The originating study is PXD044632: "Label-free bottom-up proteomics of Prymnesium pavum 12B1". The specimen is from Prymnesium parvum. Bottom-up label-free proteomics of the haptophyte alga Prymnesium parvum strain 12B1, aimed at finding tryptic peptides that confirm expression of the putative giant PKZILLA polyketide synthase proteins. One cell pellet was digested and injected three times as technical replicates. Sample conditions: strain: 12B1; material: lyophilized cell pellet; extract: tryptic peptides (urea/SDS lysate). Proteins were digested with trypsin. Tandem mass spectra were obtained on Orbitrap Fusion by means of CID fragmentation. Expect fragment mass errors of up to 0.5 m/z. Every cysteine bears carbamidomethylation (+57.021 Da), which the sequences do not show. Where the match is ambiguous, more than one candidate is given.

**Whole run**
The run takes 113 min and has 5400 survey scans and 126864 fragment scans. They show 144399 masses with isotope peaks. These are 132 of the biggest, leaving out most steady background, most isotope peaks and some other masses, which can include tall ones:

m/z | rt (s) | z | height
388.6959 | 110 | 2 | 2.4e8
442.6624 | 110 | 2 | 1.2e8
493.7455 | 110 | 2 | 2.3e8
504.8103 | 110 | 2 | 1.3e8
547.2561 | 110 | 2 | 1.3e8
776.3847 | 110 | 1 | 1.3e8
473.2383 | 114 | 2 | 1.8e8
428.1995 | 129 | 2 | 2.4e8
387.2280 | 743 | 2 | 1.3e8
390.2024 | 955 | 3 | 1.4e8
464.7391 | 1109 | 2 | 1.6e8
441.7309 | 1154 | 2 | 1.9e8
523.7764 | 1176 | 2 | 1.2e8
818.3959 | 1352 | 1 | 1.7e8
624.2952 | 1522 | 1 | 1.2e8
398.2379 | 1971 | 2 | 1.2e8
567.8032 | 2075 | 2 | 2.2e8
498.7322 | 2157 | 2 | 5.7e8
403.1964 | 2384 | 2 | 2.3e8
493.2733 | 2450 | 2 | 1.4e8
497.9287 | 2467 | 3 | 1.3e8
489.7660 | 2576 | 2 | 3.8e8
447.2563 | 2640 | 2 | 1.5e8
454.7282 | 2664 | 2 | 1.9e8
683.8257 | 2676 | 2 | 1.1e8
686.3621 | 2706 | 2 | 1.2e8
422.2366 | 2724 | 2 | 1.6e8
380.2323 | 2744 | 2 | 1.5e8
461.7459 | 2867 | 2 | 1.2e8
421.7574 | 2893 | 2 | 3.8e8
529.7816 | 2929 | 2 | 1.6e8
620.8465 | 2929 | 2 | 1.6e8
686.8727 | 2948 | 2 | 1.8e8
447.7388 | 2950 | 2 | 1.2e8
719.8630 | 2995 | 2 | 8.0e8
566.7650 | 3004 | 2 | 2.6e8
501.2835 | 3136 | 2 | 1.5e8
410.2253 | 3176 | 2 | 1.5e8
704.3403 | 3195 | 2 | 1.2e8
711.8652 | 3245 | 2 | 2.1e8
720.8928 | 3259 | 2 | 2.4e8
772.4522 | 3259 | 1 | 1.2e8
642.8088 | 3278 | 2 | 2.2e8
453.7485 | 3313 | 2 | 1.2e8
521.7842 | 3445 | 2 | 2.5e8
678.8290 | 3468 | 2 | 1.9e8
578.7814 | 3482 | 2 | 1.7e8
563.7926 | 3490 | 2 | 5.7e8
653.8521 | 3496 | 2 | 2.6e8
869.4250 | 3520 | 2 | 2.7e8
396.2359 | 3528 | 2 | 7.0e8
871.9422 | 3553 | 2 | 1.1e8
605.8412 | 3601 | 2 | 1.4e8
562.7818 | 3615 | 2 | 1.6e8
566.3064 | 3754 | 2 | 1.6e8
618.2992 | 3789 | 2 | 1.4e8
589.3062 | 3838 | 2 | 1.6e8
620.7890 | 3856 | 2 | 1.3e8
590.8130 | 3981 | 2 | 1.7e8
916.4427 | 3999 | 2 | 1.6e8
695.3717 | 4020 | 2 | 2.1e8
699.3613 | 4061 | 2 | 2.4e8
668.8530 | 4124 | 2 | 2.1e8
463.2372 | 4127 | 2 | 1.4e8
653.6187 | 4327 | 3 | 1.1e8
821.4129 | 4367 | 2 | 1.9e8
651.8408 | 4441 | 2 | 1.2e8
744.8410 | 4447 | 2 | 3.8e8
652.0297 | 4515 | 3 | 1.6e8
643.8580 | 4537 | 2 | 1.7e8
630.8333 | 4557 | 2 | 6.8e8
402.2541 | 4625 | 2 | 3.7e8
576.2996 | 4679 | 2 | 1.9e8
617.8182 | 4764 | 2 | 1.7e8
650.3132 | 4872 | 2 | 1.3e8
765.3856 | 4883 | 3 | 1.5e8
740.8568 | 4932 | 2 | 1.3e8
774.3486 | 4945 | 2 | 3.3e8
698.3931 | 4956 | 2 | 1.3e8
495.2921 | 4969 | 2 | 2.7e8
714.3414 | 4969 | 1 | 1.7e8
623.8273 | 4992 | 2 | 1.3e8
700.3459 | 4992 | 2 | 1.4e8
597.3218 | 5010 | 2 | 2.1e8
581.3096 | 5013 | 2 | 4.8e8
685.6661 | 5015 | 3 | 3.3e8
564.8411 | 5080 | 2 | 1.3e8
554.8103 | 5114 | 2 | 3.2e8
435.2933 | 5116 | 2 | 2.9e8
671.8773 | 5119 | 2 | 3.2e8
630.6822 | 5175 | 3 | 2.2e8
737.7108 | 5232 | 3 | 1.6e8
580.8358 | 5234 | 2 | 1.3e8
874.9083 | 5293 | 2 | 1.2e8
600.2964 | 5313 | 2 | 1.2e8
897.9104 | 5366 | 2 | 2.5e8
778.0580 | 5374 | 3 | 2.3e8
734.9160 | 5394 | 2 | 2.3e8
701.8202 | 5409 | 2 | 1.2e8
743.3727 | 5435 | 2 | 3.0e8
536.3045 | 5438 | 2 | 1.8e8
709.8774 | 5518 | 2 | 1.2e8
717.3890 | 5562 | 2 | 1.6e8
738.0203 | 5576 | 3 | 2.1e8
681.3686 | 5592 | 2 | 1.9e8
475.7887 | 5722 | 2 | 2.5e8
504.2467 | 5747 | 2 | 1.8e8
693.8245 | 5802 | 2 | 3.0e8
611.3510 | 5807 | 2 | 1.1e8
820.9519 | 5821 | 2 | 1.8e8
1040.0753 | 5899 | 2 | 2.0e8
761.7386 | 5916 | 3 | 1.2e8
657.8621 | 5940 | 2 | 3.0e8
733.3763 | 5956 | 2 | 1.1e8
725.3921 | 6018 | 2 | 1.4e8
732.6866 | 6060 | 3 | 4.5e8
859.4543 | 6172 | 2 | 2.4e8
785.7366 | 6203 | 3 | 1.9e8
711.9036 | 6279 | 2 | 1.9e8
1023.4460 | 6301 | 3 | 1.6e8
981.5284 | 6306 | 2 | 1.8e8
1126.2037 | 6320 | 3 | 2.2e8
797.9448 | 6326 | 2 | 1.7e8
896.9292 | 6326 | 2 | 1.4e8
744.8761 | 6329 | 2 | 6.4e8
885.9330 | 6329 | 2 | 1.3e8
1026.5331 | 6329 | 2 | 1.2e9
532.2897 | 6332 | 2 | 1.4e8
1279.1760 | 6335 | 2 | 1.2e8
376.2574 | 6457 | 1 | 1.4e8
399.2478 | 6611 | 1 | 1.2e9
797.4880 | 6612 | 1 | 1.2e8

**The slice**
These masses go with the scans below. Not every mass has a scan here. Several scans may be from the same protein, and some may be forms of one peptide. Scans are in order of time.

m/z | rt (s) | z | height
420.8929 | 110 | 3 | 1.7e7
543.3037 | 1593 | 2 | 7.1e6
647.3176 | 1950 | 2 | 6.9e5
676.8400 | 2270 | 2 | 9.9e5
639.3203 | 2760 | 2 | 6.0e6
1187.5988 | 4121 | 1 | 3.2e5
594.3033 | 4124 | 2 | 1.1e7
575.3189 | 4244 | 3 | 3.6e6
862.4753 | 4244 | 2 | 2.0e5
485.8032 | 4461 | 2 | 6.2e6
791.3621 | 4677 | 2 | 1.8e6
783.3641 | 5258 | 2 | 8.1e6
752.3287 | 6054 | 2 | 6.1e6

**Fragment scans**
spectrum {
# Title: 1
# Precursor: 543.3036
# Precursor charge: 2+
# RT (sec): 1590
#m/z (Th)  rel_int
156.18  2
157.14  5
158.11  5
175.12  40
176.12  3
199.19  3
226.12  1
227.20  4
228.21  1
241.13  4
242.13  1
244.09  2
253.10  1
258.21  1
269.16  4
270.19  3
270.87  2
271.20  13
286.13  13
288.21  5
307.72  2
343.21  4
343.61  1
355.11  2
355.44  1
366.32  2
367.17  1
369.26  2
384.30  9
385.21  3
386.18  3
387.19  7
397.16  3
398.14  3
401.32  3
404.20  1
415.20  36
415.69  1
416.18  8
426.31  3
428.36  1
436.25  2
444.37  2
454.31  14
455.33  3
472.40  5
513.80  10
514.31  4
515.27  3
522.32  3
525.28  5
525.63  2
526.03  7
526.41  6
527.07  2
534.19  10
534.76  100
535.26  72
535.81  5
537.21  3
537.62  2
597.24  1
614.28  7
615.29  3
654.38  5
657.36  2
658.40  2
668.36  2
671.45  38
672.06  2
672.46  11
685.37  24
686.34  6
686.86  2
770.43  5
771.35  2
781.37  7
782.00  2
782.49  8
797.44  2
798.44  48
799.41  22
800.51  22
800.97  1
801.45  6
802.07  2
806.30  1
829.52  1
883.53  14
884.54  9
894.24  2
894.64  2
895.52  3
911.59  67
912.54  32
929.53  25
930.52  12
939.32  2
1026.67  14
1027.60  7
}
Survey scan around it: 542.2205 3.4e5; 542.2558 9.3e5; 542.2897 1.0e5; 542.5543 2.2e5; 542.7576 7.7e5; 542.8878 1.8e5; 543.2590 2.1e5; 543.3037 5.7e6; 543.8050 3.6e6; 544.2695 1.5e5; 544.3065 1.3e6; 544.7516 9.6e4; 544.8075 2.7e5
Fragment ions:
175.12: y1 +R
288.21: y2 +L
401.32: y3 +L
472.40: y4 +A
671.45: y6 +QA
800.51: y7 +E
929.53: y8 +E
286.13: b2 +RE
415.20: b3 +E
614.28: b5 +QA
685.37: b6 +A
798.44: b7 +L
911.59: b8 +L
157.14: y1-H2O
158.11: y1-NH3
271.20: y2-NH3
384.30: y3-NH3
454.31: y4-H2O
526.41: y5-NH3
654.38: y6-NH3
782.49: y7-H2O
269.16: b2-NH3
397.16: b3-H2O
525.28: b4-H2O
781.37: b7-NH3
387.19: a3
657.36: a6
770.43: a7
883.53: a8
534.76: prec-H2O 2+
535.26: prec-NH3 2+
385.21: y3-NH3 13C
615.29: b5 13C
686.34: b6 13C
799.41: b7 13C
912.54: b8 13C
930.52: y8 13C
Match: REEQAALLR (0.99)

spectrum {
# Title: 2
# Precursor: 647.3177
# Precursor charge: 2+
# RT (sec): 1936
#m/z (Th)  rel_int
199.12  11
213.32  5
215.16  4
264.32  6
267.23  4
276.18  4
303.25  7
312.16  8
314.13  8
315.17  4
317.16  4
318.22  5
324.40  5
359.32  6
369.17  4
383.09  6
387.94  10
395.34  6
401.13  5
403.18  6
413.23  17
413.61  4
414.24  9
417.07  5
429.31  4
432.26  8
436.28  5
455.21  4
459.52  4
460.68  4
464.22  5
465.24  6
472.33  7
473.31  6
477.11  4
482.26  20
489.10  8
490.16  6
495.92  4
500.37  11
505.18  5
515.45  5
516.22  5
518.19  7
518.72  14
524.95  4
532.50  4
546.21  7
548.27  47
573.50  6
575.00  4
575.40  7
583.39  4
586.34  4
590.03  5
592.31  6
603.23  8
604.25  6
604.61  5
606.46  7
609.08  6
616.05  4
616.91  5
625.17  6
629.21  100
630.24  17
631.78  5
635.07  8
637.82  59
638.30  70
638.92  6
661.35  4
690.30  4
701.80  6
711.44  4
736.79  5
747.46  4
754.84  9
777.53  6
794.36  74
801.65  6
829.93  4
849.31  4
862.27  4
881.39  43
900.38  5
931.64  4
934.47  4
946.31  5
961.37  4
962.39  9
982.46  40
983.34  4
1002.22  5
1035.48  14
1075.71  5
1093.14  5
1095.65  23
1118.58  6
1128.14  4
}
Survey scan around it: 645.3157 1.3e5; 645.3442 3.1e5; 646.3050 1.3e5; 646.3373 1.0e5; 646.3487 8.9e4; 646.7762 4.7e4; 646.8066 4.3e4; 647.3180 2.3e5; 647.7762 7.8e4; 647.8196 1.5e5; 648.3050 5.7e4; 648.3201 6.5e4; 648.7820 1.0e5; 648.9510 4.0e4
Fragment ions:
583.39: y5
794.36: y7 +PN
881.39: y8 +S
982.46: y9 +T
1095.65: y10 +L
548.27: y10 2+
199.12: b2 +VV
312.16: b3 +L
413.23: b4 +T
500.37: b5 +S
711.44: b7 +PN
432.26: y8-H2O 2+
395.34: b4-H2O
482.26: b5-H2O
472.33: a5
638.30: prec-H2O 2+
983.34: y9 13C
Match: VVLTSPNSDM(ox)SK (0.99)

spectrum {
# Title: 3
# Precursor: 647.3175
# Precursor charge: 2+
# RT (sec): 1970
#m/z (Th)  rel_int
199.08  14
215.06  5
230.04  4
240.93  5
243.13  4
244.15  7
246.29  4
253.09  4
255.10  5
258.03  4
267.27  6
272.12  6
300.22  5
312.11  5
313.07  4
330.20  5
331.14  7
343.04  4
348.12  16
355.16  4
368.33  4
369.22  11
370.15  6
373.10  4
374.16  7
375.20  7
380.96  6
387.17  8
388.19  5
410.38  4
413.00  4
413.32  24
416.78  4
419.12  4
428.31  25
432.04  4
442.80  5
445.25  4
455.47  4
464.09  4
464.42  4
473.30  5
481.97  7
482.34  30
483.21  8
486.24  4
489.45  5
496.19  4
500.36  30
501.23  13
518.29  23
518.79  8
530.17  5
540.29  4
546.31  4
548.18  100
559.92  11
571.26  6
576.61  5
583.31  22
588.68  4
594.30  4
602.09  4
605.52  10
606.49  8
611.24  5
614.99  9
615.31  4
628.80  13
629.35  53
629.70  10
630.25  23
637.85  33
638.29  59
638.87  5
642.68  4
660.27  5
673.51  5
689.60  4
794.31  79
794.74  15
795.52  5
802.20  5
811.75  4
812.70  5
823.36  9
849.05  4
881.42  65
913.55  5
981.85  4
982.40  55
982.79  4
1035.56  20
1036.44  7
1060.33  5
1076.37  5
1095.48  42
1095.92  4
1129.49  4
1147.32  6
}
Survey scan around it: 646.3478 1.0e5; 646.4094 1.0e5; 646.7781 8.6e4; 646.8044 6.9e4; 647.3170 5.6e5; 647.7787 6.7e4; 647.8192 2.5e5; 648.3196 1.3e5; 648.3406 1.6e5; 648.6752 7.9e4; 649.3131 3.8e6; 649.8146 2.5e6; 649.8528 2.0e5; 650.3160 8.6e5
The same precursor as scan 2. Shared peaks include scan 2's b4, b5, y5, y7, y8, y9, y10 and y10 2+.
Fragment ions:
496.19: y4
583.31: y5 +S
794.31: y7 +PN
881.42: y8 +S
982.40: y9 +T
1095.48: y10 +L
548.18: y10 2+
199.08: b2 +VV
413.32: b4 +LT
500.36: b5 +S
913.55: b9
482.34: b5-H2O
1129.49: b11-H2O
638.29: prec-H2O 2+
483.21: b5-H2O 13C
501.23: b5 13C
Match: VVLTSPNSDM(ox)SK (0.99)

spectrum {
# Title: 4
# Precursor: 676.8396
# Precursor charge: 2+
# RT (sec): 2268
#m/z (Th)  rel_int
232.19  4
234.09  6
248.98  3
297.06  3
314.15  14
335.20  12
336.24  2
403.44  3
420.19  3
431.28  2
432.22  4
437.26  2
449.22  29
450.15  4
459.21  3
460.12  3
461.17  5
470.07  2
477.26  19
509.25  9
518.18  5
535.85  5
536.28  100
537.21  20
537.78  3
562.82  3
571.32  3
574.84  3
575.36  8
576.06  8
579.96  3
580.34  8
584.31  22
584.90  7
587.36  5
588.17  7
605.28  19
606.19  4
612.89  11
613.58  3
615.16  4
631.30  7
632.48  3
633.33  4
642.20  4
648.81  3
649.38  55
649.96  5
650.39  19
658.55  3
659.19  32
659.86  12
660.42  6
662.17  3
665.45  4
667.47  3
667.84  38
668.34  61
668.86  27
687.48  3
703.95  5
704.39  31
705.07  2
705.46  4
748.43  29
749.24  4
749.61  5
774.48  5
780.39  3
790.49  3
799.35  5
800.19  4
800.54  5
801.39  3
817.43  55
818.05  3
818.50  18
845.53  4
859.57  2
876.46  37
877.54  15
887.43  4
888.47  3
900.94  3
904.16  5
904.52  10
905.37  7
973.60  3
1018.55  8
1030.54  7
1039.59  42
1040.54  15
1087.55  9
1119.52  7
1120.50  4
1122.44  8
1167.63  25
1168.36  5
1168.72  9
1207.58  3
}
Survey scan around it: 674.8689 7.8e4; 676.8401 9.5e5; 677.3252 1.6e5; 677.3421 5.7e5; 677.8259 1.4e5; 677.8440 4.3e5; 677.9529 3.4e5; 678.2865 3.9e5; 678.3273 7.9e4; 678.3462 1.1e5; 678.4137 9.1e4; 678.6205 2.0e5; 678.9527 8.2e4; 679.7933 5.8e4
Fragment ions:
234.09: y2 +SK
335.20: y3 +T
449.22: y4 +N
536.28: y5 +S
649.38: y6 +I
748.43: y7 +V
876.46: y8 +Q
1039.59: y9 +Y
1167.63: y10 +Q
584.31: y10 2+
314.15: b3 +GQQ
477.26: b4 +Y
605.28: b5 +Q
704.39: b6 +V
817.43: b7 +I
904.52: b8 +S
1018.55: b9 +N
1119.52: b10 +T
431.28: y4-H2O
432.22: y4-NH3
631.30: y6-H2O
297.06: b3-NH3
459.21: b4-H2O
460.12: b4-NH3
587.36: b5-H2O
588.17: b5-NH3
799.35: b7-H2O
887.43: b8-NH3
667.84: prec-H2O 2+
450.15: y4 13C
537.21: y5 13C
606.19: b5 13C
632.48: y6-H2O 13C
749.24: y7 13C
877.54: y8 13C
888.47: b8-NH3 13C
905.37: b8 13C
1040.54: y9 13C
1120.50: b10 13C
Match: GQQYQVISNTSK (0.99)

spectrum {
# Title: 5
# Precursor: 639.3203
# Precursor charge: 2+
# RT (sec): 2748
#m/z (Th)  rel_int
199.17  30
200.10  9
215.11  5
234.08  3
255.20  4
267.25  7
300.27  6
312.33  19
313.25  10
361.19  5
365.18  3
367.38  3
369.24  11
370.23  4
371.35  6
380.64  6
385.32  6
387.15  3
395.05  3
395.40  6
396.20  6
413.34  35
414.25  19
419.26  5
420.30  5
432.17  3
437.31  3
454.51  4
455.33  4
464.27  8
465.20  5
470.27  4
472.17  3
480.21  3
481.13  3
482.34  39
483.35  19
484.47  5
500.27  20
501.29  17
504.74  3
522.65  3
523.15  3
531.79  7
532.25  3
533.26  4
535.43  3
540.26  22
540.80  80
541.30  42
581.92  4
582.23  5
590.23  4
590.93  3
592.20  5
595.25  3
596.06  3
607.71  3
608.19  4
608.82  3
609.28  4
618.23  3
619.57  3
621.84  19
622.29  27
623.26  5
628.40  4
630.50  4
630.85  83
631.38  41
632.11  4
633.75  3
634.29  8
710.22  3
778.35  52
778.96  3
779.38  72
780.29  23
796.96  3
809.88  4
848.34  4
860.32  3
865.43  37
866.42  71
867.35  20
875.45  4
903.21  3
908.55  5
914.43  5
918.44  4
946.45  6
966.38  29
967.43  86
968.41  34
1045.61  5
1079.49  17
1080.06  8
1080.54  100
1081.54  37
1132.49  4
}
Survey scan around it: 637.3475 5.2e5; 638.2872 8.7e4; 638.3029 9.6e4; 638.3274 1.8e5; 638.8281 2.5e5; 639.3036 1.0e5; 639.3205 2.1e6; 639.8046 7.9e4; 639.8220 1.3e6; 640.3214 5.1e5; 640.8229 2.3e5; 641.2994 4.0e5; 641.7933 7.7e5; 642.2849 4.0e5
Relative to scan 3, this peptide measures about 15.99 Da lighter. Shared peaks include scan 3's b2, b4 and b5. Moved by the same mass: scan 3's y4 to 480.21, y7 to 778.35, y8 to 865.43, y9 to 966.38, y10 to 1079.49.
Fragment ions:
234.08: y2 +SK
365.18: y3 +M
480.21: y4 +D
778.35: y7 +PNS
865.43: y8 +S
966.38: y9 +T
1079.49: y10 +L
540.26: y10 2+
199.17: b2 +VV
312.33: b3 +L
413.34: b4 +T
500.27: b5 +S
848.34: y8-NH3
482.34: b5-H2O
385.32: a4
Match: VVLTSPNSDMSK (0.99)

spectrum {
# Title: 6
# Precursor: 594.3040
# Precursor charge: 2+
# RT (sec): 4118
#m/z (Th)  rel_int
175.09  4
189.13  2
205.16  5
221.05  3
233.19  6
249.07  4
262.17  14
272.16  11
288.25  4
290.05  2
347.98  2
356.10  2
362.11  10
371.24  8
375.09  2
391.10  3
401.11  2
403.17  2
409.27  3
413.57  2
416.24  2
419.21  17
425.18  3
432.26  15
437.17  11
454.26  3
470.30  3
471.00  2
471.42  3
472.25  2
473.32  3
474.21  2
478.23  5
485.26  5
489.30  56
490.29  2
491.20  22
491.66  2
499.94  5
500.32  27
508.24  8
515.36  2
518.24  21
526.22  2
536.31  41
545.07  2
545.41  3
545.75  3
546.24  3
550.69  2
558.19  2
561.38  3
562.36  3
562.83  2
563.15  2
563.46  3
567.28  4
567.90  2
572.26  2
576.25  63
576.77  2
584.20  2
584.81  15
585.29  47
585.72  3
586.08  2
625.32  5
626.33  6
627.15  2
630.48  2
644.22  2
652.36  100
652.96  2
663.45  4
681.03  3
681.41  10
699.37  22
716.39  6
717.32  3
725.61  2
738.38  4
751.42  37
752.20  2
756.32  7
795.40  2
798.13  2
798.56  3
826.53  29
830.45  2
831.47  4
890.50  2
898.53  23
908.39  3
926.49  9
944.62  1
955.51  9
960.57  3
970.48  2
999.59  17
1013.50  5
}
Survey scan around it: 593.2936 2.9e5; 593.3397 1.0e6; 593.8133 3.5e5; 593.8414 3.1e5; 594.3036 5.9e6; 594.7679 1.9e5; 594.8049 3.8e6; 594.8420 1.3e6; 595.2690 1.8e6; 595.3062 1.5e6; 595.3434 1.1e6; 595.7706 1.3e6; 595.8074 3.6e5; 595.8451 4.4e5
Fragment ions:
175.09: y1 +R
432.26: y4 +GLS
489.30: y5 +G
652.36: y6 +Y
751.42: y7 +V
898.53: y8 +F
999.59: y9 +T
500.32: y9 2+
437.17: b4
536.31: b5 +V
699.37: b6 +Y
756.32: b7 +G
926.49: b9 +GL
1013.50: b10 +S
272.16: b3-H2O
419.21: b4-H2O
518.24: b5-H2O
681.41: b6-H2O
738.38: b7-H2O
908.39: b9-H2O
409.27: a4
262.17: y2 or a3
585.29: prec-H2O 2+
490.29: y5 13C
Match: STTFVYGGLSR (0.99)

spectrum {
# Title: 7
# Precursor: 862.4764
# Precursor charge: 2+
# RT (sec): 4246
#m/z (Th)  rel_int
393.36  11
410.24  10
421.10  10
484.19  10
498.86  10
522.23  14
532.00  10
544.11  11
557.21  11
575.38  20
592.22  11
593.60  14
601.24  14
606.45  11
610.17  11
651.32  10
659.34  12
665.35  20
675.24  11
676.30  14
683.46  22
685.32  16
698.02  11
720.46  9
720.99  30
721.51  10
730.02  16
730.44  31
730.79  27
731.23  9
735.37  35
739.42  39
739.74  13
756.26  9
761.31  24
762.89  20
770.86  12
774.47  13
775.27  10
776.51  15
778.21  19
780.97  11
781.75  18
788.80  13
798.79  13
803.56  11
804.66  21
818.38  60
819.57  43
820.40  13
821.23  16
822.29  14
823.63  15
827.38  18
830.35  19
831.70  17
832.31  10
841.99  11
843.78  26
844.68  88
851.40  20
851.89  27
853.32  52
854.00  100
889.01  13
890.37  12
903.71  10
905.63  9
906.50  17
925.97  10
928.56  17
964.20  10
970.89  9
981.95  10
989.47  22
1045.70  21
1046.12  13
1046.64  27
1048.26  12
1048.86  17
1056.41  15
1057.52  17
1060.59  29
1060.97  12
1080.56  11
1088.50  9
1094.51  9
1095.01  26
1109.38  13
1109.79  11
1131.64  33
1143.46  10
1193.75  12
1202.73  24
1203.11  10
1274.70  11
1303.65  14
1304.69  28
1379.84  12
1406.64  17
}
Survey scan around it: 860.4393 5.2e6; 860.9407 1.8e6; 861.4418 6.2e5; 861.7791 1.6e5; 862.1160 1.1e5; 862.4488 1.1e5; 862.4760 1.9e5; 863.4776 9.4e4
Fragment ions:
675.24: y6
774.47: y7 +V
989.47: y9 +SQ
1060.59: y10 +A
1131.64: y11 +A
1202.73: y12 +A
1303.65: y13 +T
720.99: y14 2+ +H
421.10: b4
522.23: b5 +T
735.37: b8 +AAA
575.38: b6-H2O
1088.50: b12-H2O
393.36: a4
853.32: prec-H2O 2+
Match: AIVHTAAASQVGQMLVK (0.99)

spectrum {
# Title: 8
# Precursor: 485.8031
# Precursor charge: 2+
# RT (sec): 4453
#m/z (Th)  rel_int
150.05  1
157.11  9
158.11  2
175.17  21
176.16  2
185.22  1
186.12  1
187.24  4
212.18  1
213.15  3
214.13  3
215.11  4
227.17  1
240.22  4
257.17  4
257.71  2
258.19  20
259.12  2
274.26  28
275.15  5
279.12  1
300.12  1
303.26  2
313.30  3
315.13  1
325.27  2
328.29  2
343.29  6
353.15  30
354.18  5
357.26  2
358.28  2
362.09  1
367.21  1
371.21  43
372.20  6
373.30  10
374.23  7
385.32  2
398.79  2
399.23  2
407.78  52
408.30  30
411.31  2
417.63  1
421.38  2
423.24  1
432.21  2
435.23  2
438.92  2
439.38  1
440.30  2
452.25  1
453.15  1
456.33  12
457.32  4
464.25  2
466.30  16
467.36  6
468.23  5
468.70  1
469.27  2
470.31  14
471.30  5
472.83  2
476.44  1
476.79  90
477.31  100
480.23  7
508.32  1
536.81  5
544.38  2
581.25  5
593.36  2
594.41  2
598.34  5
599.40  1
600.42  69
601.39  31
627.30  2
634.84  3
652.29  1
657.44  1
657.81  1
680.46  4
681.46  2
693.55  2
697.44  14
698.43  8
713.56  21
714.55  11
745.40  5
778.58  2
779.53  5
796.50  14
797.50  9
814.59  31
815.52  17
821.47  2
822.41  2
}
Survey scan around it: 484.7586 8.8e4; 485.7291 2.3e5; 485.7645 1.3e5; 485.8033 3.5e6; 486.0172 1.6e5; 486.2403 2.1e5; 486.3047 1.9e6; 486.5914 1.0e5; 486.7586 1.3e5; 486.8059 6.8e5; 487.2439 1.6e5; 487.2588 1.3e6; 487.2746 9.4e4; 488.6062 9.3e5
Fragment ions:
175.17: y1 +R
274.26: y2 +V
373.30: y3 +V
600.42: y5 +IN
713.56: y6 +L
357.26: y6 2+
814.59: y7 +T
407.78: y7 2+
157.11: b2 +GV
258.19: b3 +T
371.21: b4 +L
598.34: b6 +IN
697.44: b7 +V
796.50: b8 +V
257.17: y2-NH3
470.31: y4-NH3
240.22: b3-H2O
466.30: b5-H2O
680.46: b7-NH3
779.53: b8-NH3
343.29: a4
456.33: a5
476.79: prec-H2O 2+
372.20: b4 13C
467.36: b5-H2O 13C
471.30: y4-NH3 13C
599.40: b6 13C
601.39: y5 13C
681.46: b7-NH3 13C
698.43: b7 13C
714.55: y6 13C
815.52: y7 13C
Match: GVTLINVVR (0.99)

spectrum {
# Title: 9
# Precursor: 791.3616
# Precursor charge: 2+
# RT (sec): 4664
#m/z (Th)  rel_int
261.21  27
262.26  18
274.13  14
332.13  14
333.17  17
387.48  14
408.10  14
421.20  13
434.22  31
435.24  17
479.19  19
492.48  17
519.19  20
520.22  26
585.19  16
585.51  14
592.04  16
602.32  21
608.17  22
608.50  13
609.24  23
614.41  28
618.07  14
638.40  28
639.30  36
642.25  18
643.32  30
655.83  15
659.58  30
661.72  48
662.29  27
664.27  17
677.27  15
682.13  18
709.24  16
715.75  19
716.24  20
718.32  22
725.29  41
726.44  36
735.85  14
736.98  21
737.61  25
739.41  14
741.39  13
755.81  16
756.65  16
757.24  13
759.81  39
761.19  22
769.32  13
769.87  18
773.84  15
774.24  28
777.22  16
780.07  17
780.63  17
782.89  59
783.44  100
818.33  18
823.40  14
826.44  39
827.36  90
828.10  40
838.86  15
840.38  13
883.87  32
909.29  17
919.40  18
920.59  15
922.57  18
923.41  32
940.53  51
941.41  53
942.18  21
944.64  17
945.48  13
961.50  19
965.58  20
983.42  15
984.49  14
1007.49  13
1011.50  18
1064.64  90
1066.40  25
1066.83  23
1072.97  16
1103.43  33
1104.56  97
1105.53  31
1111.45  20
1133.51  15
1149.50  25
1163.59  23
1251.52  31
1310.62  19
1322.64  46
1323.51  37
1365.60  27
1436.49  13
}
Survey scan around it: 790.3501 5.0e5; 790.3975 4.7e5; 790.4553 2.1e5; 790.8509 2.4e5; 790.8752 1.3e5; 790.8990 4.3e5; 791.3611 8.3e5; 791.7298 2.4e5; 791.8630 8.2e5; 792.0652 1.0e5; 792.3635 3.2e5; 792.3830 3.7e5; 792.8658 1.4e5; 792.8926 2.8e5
Fragment ions:
333.17: y3 +DAK
434.22: y4 +T
638.40: y6 +GF
725.29: y7 +S
826.44: y8 +T
940.53: y9 +N
1103.43: y10 +Y
661.72: y12 2+ +AM(ox)
261.21: b2 +FL
332.13: b3 +A
479.19: b4 +M(ox)
642.25: b5 +Y
739.41: b6-NH3
840.38: b7-NH3
983.42: b9-H2O
Match: FLAM(ox)YNTSGFTDAK (0.99)

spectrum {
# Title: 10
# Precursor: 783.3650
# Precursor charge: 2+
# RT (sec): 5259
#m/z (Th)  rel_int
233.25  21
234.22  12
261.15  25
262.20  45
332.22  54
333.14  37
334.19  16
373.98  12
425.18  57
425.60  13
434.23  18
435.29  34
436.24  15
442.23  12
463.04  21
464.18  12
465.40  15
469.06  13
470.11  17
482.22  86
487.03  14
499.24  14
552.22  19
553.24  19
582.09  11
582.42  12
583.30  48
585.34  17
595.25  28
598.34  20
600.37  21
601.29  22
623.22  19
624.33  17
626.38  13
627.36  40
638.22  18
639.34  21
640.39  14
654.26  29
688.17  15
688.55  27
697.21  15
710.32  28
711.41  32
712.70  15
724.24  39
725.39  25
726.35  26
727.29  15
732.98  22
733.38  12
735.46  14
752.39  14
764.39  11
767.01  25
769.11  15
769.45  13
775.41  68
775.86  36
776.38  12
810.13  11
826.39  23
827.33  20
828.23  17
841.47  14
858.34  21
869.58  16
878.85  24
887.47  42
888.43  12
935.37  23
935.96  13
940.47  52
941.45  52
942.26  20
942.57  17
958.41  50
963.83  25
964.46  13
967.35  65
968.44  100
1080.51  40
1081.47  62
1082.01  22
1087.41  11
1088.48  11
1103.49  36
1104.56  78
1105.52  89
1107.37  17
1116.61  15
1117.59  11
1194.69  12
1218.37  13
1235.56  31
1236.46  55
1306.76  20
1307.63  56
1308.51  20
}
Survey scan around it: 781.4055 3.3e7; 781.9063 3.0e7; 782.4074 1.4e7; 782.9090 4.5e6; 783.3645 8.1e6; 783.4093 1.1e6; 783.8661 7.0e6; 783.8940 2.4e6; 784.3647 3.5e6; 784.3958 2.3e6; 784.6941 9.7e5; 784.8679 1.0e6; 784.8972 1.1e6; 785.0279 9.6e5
Compared with scan 9, the neutral mass is about 15.99 Da lighter. The peaks in common include scan 9's b2, b3, y4, y6, y8, y9 and y10. Shifted by that mass: that scan's b5 to 626.38.
Fragment ions:
434.23: y4
638.22: y6 +GF
826.39: y8 +TS
940.47: y9 +N
1103.49: y10 +Y
261.15: b2 +FL
332.22: b3 +A
626.38: b5 +MY
841.47: b7 +NT
233.25: a2
435.29: a4
598.34: a5
Match: FLAMYNTSGFTDAK (0.99)

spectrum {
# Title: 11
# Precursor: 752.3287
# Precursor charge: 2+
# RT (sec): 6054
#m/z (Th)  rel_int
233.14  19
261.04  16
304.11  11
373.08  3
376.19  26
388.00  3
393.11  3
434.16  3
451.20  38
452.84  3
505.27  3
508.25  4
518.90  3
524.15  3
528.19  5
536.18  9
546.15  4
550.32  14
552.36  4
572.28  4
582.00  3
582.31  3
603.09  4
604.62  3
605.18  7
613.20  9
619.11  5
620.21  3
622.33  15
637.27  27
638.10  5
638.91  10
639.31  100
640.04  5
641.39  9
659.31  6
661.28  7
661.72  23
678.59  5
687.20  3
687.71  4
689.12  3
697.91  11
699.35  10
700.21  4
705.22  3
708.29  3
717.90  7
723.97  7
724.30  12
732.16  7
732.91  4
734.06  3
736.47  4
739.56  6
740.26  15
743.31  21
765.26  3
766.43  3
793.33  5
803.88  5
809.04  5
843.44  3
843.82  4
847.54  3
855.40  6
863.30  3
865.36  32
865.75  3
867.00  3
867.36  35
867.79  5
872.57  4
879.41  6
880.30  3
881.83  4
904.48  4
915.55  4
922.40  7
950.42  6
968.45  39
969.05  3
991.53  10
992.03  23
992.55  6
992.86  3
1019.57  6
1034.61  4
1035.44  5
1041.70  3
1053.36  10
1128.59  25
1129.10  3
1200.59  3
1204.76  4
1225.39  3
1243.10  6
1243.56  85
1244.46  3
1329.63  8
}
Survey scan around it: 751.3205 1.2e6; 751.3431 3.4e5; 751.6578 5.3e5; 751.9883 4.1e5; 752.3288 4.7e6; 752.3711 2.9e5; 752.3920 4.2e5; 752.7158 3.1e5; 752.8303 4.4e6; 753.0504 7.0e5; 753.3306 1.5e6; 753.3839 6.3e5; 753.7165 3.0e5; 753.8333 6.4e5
Fragment ions:
304.11: y2 +ER
451.20: y3 +F
582.31: y4 +M
639.31: y5 +G
867.36: y7 +LD
968.45: y8 +T
1128.59: y9 +C
1243.56: y10 +D
261.04: b2 +FI
376.19: b3 +D
536.18: b4 +C
637.27: b5 +T
865.36: b7 +LD
922.40: b8 +G
1053.36: b9 +M
1200.59: b10 +F
1329.63: b11 +E
950.42: y8-H2O
1225.39: y10-H2O
613.20: y10-H2O 2+
1035.44: b9-H2O
233.14: a2
508.25: a4
622.33: y10 2+ or y5-NH3
743.31: prec-H2O 2+
638.10: b5 13C
1244.46: y10 13C
Match: FIDCTLDGMFER (0.99)

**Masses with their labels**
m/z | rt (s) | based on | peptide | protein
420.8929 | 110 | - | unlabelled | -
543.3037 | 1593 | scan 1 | REEQAALLR | Enoyl reductase (ER) domain-containing protein (A0AB34ICU7)
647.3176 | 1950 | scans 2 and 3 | VVLTSPNSDM(ox)SK | Enoyl reductase (ER) domain-containing protein (A0AB34ICU7)
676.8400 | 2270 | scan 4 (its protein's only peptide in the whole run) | GQQYQVISNTSK | Coiled-coil domain-containing protein 86 (A0AB34IMQ9) (rests on one peptide)
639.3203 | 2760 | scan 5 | VVLTSPNSDMSK | Enoyl reductase (ER) domain-containing protein (A0AB34ICU7)
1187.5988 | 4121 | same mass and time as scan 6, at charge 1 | STTFVYGGLSR | Enoyl reductase (ER) domain-containing protein (A0AB34ICU7)
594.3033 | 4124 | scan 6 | STTFVYGGLSR | Enoyl reductase (ER) domain-containing protein (A0AB34ICU7)
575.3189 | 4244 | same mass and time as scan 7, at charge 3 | AIVHTAAASQVGQMLVK | Enoyl reductase (ER) domain-containing protein (A0AB34ICU7)
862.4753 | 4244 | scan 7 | AIVHTAAASQVGQMLVK | Enoyl reductase (ER) domain-containing protein (A0AB34ICU7)
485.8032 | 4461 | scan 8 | GVTLINVVR | Enoyl reductase (ER) domain-containing protein (A0AB34ICU7)
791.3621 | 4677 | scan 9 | FLAM(ox)YNTSGFTDAK | Enoyl reductase (ER) domain-containing protein (A0AB34ICU7)
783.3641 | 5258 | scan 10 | FLAMYNTSGFTDAK | Enoyl reductase (ER) domain-containing protein (A0AB34ICU7)
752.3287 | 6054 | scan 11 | FIDCTLDGMFER | Enoyl reductase (ER) domain-containing protein (A0AB34ICU7)

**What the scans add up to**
- Scans 1, 2, 3, 5, 6, 7, 8, 9, 10 and 11: 7 peptides of Enoyl reductase (ER) domain-containing protein (AB1Y20_017177, A0AB34ICU7). These scans cover residues 11-22, 155-171, 177-194, 245-255 and 315-340 of its 346 residues.